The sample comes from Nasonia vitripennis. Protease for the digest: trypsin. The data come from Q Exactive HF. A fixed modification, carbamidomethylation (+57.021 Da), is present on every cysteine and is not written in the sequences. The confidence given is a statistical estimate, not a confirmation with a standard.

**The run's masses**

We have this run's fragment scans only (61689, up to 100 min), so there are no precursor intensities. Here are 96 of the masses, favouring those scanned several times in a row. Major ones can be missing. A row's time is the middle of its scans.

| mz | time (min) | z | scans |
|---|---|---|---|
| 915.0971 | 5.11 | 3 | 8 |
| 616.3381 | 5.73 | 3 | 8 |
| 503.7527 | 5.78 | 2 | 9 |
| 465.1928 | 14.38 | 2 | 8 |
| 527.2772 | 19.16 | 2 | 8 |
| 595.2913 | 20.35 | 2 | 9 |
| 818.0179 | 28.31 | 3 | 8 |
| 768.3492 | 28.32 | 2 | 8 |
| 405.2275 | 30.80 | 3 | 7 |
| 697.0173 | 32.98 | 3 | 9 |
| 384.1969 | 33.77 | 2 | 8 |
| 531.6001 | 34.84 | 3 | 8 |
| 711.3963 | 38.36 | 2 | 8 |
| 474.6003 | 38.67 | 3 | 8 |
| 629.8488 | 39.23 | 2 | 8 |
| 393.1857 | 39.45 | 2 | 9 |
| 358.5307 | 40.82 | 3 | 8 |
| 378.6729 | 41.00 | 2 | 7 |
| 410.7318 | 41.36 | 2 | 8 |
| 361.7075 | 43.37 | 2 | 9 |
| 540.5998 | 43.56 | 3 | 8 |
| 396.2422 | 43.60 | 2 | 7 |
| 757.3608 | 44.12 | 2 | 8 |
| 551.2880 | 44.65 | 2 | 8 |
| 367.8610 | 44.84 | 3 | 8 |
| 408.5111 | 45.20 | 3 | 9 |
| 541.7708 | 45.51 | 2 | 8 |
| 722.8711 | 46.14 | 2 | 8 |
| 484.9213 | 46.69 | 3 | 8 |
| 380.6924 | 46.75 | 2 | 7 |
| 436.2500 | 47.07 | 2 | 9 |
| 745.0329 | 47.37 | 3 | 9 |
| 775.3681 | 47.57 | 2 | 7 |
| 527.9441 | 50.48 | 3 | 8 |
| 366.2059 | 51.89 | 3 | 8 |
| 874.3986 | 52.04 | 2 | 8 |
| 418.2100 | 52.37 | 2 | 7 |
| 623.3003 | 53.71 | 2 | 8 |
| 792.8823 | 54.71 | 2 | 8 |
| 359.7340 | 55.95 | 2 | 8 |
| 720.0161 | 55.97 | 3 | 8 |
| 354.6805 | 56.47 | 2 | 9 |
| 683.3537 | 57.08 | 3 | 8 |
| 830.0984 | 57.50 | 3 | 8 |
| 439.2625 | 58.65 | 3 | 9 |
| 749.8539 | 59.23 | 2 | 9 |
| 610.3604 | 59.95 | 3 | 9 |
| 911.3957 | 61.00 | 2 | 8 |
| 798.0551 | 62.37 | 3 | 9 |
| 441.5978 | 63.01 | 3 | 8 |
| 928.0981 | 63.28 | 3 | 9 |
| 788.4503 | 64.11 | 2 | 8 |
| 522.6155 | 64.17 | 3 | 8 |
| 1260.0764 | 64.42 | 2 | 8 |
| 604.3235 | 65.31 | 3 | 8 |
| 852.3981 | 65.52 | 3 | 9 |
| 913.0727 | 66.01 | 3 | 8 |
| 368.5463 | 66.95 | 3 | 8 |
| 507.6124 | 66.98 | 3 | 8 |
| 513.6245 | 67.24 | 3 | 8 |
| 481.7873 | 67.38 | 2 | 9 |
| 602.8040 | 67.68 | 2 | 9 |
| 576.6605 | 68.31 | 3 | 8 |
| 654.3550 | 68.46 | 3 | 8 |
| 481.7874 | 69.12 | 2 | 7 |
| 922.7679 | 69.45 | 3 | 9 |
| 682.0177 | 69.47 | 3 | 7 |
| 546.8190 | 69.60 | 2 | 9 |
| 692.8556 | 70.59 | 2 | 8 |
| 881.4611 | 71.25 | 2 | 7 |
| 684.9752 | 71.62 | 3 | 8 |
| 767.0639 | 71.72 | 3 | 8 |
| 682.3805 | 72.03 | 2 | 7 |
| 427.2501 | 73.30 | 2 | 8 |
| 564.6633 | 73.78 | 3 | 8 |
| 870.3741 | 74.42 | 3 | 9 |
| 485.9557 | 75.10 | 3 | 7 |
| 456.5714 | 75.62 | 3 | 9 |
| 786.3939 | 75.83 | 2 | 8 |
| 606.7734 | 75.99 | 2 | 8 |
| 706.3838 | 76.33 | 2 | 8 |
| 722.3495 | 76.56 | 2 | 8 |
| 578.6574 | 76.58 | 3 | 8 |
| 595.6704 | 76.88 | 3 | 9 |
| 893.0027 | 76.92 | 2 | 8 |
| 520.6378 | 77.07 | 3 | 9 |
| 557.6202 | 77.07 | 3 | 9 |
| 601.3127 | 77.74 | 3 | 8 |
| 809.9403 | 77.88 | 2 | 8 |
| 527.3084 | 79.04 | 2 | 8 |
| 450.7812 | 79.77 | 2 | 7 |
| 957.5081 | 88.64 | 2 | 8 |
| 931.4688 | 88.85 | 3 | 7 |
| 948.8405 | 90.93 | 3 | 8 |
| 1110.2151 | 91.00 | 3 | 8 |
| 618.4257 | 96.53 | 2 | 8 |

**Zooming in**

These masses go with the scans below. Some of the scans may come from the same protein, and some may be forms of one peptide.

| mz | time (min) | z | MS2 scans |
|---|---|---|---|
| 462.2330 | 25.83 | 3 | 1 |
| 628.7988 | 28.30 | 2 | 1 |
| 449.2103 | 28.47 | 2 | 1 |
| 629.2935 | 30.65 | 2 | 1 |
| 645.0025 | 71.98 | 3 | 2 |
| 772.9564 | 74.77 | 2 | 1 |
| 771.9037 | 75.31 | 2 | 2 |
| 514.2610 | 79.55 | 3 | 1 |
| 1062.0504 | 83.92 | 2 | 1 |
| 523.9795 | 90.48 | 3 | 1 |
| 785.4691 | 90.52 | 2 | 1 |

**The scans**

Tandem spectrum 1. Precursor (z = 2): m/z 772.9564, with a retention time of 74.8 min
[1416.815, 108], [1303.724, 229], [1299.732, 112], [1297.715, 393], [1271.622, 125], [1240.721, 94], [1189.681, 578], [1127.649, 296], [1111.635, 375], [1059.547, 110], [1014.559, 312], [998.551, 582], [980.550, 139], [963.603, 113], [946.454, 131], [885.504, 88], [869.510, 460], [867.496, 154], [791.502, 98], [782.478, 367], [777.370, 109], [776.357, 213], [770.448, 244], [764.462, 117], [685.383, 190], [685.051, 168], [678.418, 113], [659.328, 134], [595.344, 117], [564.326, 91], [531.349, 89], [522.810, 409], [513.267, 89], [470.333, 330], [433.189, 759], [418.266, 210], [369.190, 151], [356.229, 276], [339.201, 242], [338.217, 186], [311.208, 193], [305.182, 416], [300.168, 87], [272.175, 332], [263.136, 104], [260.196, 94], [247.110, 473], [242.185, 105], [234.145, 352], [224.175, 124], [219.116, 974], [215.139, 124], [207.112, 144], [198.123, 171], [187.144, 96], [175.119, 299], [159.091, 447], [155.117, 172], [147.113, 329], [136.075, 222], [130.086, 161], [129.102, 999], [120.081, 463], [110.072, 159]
Assignments:
mz,ion
120.08,imm(F)
129.10,y1-18
130.09,y1-17
147.11,y1
224.18,b2-18
234.15,y2
242.19,b2
305.18,y3
338.22,b3-18
339.20,b3-17
356.23,b3
418.27,y4
531.35,y5
564.33,b10^2
595.34,y11^2
678.42,y6
791.50,y7
867.50,b8
1014.56,b9
1127.65,b10
1189.68,y11
1240.72,b11
1303.72,y12
1416.82,y13
ID: KLNPETALFIIASK
Est. probability: 99%
Probably mixed in: M[Oxidation]VWIESPTNPLLK, charge 2, m/z 772.42; its peaks: b2 247.11, y2 260.20, b3 433.19, y4 470.33, y7 782.48, y8 869.51, y9 998.55, y10 1111.64, y11 1297.72

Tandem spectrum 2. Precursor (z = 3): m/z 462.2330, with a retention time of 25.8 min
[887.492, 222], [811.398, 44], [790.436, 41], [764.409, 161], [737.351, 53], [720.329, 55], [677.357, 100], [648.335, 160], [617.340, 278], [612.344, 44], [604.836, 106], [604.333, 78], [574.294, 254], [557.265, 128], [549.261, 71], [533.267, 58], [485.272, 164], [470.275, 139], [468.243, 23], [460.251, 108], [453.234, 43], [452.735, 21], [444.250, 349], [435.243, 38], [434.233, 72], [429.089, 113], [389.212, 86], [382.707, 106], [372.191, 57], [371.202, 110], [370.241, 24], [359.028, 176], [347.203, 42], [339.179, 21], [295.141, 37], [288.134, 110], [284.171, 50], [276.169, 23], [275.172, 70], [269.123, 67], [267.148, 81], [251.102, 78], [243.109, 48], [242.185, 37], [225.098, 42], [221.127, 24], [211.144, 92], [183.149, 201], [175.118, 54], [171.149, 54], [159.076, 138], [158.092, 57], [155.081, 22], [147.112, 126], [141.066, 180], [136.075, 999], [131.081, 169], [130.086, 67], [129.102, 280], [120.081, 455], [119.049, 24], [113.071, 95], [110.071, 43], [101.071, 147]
Assignments:
mz,ion
101.07,imm(Q)
129.10,y1-18
130.09,y1-17
136.08,imm(Y)
147.11,y1
242.19,b2
243.11,internal-ANG
275.17,y3
370.24,b3
372.19,y4-17
389.21,y4
460.25,y5
468.24,b4-17
485.27,b4
557.27,y6-17
574.29,y6
648.34,b5
720.33,y7-17
737.35,y7
811.40,b6
ID: KLQDYYNANGAK
Est. probability: 99%
Probably mixed in: GTFFVSHK, charge 2, m/z 461.74; its peaks: b2 159.08, y2 284.17, y3 371.20, y4 470.28, y5 617.34, y6 764.41

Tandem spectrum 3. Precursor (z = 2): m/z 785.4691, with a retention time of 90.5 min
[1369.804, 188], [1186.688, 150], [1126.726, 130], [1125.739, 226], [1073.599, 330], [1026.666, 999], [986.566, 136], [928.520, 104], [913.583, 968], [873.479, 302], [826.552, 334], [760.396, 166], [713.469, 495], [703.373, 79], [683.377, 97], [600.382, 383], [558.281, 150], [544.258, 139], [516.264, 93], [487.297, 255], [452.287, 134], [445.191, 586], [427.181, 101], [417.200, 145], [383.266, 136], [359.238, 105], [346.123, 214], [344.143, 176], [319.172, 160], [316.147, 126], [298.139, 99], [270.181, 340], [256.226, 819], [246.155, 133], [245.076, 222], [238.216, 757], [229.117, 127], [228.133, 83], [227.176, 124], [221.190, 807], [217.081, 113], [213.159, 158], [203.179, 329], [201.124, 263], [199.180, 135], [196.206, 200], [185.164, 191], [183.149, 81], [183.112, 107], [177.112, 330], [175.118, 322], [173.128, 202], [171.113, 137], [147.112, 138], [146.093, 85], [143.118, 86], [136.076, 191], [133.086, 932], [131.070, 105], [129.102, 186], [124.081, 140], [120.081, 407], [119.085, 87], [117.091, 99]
Assignments:
mz,ion
173.13,a2
175.12,y1
183.11,b2-18
201.12,b2
246.16,y2
298.14,b3-18
316.15,b3
344.14,internal-DEV
346.12,internal-TDE
359.24,y3
417.20,a4
427.18,b4-18
445.19,b4
487.30,y4
516.26,a5
544.26,b5
600.38,y5
713.47,y6
826.55,y7
913.58,y8
1026.67,y9
1125.74,y10
1369.80,y12
ID: VTDEVLSLLLQLAR
Est. probability: 90%

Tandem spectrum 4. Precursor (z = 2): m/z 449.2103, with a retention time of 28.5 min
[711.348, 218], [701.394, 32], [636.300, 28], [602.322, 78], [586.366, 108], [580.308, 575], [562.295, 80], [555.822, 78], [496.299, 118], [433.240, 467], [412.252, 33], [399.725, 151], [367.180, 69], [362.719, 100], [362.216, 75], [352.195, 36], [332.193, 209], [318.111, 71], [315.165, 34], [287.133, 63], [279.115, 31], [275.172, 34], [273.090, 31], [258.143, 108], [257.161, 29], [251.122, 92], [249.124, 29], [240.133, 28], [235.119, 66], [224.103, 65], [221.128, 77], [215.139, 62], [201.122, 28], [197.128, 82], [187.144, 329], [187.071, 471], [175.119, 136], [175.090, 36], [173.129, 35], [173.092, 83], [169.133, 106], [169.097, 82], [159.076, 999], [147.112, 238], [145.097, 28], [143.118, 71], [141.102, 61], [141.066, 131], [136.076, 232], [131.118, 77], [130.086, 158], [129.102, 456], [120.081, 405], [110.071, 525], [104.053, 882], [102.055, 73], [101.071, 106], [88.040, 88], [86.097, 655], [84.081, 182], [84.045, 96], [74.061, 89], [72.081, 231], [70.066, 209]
Assignments:
mz,ion
74.06,imm(T)
84.05,imm(Q-17)
84.08,imm(K-17)
88.04,a1
101.07,imm(Q)
104.05,imm(M)
120.08,imm(F)
129.10,y1-18
130.09,y1-17
147.11,y1
159.08,a2
187.07,b2
221.13,internal-FT-28
249.12,internal-FT
251.12,internal-MF-28
257.16,y2-18
258.14,y2-17
275.17,y2
279.12,internal-MF
287.13,internal-TGQ
315.17,y3-17
318.11,b3
332.19,y3
433.24,y4
562.30,y5-18
580.31,y5
711.35,y6
ID: DAMFTGQK
Est. probability: 99%

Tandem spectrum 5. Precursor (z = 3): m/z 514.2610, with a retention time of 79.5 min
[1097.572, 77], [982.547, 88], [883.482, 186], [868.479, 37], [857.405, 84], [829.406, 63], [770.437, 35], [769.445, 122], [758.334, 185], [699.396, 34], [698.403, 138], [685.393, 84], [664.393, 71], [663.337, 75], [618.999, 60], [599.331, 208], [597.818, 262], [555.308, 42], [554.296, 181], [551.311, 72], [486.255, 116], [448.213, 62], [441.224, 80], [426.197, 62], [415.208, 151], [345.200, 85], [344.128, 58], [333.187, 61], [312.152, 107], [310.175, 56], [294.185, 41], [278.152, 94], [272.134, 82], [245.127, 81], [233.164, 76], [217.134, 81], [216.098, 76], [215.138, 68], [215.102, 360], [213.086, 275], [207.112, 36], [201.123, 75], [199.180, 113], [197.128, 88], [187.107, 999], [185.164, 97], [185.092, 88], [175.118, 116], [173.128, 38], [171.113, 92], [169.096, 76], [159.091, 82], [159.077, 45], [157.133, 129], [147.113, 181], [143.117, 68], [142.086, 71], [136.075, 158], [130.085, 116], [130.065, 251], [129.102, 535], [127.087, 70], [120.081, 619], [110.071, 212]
Assignments:
mz,ion
110.07,imm(H)
129.10,y1-18
130.09,y1-17
147.11,y1
187.11,a2
215.10,b2
278.15,y2
344.13,internal-MPD
415.21,y3
426.20,internal-PDVN
597.82,y11^2
599.33,y5
663.34,y12^2
698.40,y6
769.45,y7
883.48,y8
982.55,y9
1097.57,y10
ID: DVMPDVNAVLAHMK as its M+1 isotope
Est. probability: 99%

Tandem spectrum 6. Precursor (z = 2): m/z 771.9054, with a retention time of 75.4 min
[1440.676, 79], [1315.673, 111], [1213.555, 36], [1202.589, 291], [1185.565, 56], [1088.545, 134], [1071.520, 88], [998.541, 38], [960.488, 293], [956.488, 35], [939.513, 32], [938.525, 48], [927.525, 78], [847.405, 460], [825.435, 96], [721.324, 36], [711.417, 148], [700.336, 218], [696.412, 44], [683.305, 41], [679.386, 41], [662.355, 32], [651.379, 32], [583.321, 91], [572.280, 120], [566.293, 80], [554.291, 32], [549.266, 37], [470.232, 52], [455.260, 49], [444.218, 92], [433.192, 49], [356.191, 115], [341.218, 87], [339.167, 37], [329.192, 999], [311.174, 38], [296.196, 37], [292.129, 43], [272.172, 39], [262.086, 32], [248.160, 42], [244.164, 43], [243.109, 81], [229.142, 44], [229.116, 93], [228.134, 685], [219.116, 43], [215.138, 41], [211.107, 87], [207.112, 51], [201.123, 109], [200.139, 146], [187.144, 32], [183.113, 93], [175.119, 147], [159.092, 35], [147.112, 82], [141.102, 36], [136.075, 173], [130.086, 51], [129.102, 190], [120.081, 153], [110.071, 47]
Assignments:
mz,ion
120.08,imm(F)
175.12,y1
200.14,a2
211.11,b2-17
228.13,b2
243.11,internal-NQ
329.19,y3
341.22,b3
356.19,internal-INQ
444.22,y4
455.26,b4
470.23,internal-NINQ
566.29,b5-17
572.28,y5
583.32,b5
683.31,y6-17
700.34,y6
847.41,y7
960.49,y8
1071.52,y9-17
1088.55,y9
1185.57,y10-17
1202.59,y10
1315.67,y11
ID: ININQLFQQDPGR
Est. probability: 99%

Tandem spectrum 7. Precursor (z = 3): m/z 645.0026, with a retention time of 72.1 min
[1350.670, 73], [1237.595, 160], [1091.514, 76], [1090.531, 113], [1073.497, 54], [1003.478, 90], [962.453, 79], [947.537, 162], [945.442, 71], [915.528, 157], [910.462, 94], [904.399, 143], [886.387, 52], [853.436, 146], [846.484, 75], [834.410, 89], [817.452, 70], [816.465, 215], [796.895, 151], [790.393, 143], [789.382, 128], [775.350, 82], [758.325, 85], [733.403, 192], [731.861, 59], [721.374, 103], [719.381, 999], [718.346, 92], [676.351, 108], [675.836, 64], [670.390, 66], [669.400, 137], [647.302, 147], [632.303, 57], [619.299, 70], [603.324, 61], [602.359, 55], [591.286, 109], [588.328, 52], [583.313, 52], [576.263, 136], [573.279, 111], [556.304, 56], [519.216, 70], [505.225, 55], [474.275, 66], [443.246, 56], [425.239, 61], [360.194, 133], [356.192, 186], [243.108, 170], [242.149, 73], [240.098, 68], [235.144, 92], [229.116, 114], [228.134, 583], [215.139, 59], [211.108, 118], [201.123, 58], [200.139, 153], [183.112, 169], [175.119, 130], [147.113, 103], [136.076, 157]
Relative to scan 6, this peptide measures about 390.19 Da heavier. Recurring here: scan 6's b2 and b5. Shifted by that mass: that scan's y3 to 719.38 (y6 here), y4 to 834.41 (y7 here), y5 to 962.45 (y8 here), y6 to 1090.53 (y9 here), y7 to 1237.60 (y10 here).
Assignments:
mz,ion
147.11,y1
200.14,a2
211.11,b2-17
228.13,b2
242.15,internal-QL
243.11,internal-NQ
356.19,internal-INQ
360.19,y6^2
519.22,internal-FQQD
573.28,internal-PGRFD
583.31,b5
619.30,y10^2
675.84,y11^2
719.38,y6
796.90,y13^2
834.41,y7
853.44,y14^2
910.46,y15^2
945.44,y8-17
962.45,y8
1073.50,y9-17
1090.53,y9
1237.60,y10
1350.67,y11
ID: ININQLFQQDPGRFDK
Est. probability: 99%

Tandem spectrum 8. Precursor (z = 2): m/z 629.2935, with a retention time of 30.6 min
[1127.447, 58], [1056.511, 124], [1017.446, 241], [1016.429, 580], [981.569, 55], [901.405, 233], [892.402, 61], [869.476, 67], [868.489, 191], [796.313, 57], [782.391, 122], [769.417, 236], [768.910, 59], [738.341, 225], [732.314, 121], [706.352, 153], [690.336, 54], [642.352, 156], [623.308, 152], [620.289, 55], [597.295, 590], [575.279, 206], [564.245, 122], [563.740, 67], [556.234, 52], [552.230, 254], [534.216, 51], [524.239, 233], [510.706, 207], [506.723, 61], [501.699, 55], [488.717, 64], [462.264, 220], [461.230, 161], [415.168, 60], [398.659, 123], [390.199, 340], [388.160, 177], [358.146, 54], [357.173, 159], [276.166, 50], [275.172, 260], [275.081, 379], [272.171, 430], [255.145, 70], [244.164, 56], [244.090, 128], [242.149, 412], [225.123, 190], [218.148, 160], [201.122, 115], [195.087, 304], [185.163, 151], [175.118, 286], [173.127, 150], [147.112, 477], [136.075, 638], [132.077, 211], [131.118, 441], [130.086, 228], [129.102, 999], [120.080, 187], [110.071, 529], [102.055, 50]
Assignments:
mz,ion
129.10,y1-18
130.09,y1-17
136.08,imm(Y)
147.11,y1
201.12,y2-17
218.15,y2
225.12,b2-17
242.15,b2
244.09,internal-AN[Deamidated]G
275.17,y3
357.17,b3
390.20,y4
461.23,y5
563.74,y10-18^2
564.25,y10-17^2
575.28,y6
620.29,p-18^2
738.34,y7
901.41,y8
1016.43,y9
1127.45,y10-17
ID: LQDYYNAN[Deamidated]GAK
Est. probability: 99%

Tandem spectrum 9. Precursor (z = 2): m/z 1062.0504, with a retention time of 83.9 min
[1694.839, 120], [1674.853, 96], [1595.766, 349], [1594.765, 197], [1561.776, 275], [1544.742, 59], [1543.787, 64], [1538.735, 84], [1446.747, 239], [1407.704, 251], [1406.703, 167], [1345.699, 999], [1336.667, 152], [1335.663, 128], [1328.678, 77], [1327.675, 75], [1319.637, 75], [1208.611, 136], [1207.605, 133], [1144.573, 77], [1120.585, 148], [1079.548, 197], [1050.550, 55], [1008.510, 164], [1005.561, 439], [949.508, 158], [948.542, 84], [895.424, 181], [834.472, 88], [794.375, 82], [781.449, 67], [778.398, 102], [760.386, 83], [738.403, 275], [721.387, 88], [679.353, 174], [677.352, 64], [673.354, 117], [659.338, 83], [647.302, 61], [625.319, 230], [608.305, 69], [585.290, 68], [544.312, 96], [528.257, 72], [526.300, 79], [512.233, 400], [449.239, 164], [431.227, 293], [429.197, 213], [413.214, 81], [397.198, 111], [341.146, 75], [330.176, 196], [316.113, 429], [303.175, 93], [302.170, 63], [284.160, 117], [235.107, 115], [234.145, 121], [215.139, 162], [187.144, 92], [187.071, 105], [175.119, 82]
Assignments:
mz,ion
187.14,internal-LT-28
215.14,internal-LT
234.15,y2
235.11,b2
284.16,internal-SLT-18
302.17,internal-SLT
341.15,internal-PQD
431.23,b4-18
449.24,b4
512.23,y4
544.31,b5-18
608.31,internal-PQDGPI
625.32,y5
659.34,b6-18
673.35,y12^2
677.35,b6
738.40,y6
760.39,b7-18
778.40,b7
948.54,y8
1005.56,y9
1120.59,y10
1328.68,y12-17
1345.70,y12
1446.75,y13
1544.74,y14-17
1561.78,y14
1674.85,y15
ID: FSLTLDTPQDGPILIDYSK
Est. probability: 99%
Probably mixed in: DAEIVGMAQQALTDTQFGAR, charge 2, m/z 1061.52; its peaks: y1 175.12, b2 187.07, y3 303.18, b3 316.11, b4 429.20, b6 585.29, y6 679.35, y7 794.38, y8 895.42, y9 1008.51, y10 1079.55, y11 1207.61, y12 1335.66, y13 1406.70, y15 1594.77

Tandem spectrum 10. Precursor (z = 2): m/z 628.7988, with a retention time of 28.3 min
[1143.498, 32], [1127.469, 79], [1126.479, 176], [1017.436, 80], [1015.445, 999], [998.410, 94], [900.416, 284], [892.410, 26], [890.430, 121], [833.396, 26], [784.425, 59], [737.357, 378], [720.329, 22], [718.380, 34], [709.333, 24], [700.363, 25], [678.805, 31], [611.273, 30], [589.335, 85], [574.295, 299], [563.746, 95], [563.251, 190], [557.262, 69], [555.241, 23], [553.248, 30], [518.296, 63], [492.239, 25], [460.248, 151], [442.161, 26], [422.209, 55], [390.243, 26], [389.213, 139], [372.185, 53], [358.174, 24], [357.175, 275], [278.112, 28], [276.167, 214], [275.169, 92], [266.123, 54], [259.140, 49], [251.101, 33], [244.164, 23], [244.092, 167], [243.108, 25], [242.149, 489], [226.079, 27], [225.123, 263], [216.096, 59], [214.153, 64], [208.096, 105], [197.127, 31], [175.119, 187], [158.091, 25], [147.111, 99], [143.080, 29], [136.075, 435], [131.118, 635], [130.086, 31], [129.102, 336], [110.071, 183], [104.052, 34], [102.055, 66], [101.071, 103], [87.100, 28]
Relative to scan 8, the neutral mass is about 0.99 Da lighter. Shared peaks include that scan's b2, b3, y1 and y3. Shifted by that mass: that scan's y4 to 389.21, y5 to 460.25, y6 to 574.30, y7 to 737.36, y8 to 900.42.
Assignments:
mz,ion
101.07,imm(Q)
129.10,y1-18
130.09,y1-17
136.08,imm(Y)
147.11,y1
214.15,a2
216.10,internal-QD-28
225.12,b2-17
242.15,b2
243.11,internal-ANG
244.09,internal-QD
275.17,y3
278.11,internal-YN
357.18,b3
372.19,y4-17
389.21,y4
442.16,internal-DYY
460.25,y5
557.26,y6-17
563.25,y10-18^2
563.75,y10-17^2
574.30,y6
720.33,y7-17
737.36,y7
900.42,y8
998.41,y9-17
1015.45,y9
1126.48,y10-17
1143.50,y10
ID: LQDYYNANGAK
Est. probability: 99%

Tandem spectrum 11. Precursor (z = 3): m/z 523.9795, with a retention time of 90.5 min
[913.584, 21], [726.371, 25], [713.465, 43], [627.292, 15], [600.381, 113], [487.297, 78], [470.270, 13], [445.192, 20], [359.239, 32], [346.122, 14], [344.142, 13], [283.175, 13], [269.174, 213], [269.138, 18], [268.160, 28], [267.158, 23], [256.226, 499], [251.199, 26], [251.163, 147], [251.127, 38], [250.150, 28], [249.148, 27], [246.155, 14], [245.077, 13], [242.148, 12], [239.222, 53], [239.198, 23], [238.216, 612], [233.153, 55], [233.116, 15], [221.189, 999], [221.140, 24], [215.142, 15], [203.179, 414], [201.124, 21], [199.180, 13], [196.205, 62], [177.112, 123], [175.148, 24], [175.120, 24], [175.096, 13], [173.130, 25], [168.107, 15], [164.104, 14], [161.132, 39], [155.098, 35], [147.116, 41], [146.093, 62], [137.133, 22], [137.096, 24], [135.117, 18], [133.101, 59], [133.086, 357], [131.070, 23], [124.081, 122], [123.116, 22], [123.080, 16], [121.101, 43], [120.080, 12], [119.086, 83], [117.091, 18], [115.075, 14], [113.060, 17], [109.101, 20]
Same neutral mass as scan 3, at another charge and at about the same time. Recurring here: scan 3's b4, y1, y2, y3, y4, y5, y6 and y8.
Assignments:
mz,ion
173.13,a2
175.12,y1
201.12,b2
246.16,y2
359.24,y3
445.19,b4
470.27,y4-17
487.30,y4
600.38,y5
713.47,y6
726.37,b7-18
913.58,y8
ID: VTDEVLSLLLQLAR
Est. probability: 90%

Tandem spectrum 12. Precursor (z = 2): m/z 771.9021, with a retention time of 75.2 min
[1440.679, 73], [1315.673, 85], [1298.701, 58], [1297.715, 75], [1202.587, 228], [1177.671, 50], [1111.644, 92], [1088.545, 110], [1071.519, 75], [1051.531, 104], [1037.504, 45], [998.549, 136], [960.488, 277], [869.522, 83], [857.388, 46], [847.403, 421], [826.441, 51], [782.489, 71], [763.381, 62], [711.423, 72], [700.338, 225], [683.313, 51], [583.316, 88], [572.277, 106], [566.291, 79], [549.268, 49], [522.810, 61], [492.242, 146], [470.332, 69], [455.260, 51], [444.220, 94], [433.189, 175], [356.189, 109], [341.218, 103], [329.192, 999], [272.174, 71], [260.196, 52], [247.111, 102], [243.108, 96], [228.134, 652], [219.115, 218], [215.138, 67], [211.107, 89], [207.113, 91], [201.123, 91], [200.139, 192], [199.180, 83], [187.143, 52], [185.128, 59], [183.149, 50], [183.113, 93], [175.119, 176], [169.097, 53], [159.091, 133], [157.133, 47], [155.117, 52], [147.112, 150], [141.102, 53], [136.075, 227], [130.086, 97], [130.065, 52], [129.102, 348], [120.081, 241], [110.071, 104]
The same precursor as scan 6 and at about the same time. The peaks in common include scan 6's y4, y5, y6, y7, y8, y9, y10 and y11.
Assignments:
mz,ion
120.08,imm(F)
175.12,y1
200.14,a2
211.11,b2-17
228.13,b2
243.11,internal-NQ
329.19,y3
341.22,b3
356.19,internal-INQ
444.22,y4
455.26,b4
566.29,b5-17
572.28,y5
583.32,b5
683.31,y6-17
700.34,y6
826.44,b7-17
847.40,y7
960.49,y8
1071.52,y9-17
1088.55,y9
1202.59,y10
1315.67,y11
ID: ININQLFQQDPGR
Est. probability: 99%
Probably mixed in: M[Oxidation]VWIESPTNPLLK, charge 2, m/z 772.42; its peaks: y1 147.11, b2 247.11, y2 260.20, b3 433.19, y4 470.33, y9 998.55, y11 1297.72

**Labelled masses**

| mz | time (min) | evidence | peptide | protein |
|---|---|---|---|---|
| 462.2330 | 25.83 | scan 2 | KLQDYYNANGAK | Glucose-6-phosphate isomerase (A0A7M6UW58) |
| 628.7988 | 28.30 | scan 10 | LQDYYNANGAK | Glucose-6-phosphate isomerase (A0A7M6UW58) |
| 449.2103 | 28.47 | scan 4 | DAMFTGQK | Glucose-6-phosphate isomerase (A0A7M6UW58) |
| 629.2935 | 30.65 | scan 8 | LQDYYNAN[Deamidated]GAK | Glucose-6-phosphate isomerase (A0A7M6UW58) |
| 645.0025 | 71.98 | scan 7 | ININQLFQQDPGRFDK | Glucose-6-phosphate isomerase (A0A7M6UW58) |
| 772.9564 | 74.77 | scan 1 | KLNPETALFIIASK | Glucose-6-phosphate isomerase (A0A7M6UW58) |
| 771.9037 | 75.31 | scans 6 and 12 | ININQLFQQDPGR | Glucose-6-phosphate isomerase (A0A7M6UW58) |
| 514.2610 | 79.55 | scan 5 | DVMPDVNAVLAHMK as its M+1 isotope | Glucose-6-phosphate isomerase (A0A7M6UW58) |
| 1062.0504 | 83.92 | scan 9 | FSLTLDTPQDGPILIDYSK | Glucose-6-phosphate isomerase (A0A7M6UW58) |
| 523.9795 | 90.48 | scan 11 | VTDEVLSLLLQLAR | Glucose-6-phosphate isomerase (A0A7M6UW58) |
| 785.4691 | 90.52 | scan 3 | VTDEVLSLLLQLAR | Glucose-6-phosphate isomerase (A0A7M6UW58) |

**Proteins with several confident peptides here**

- Scans 1, 2, 3, 4, 5, 6, 7, 8, 9, 10, 11 and 12: 9 peptides of Glucose-6-phosphate isomerase (100115189, A0A7M6UW58). These scans cover residues 15-61, 64-77, 86-93, 121-134 and 201-214 of its 557 residues.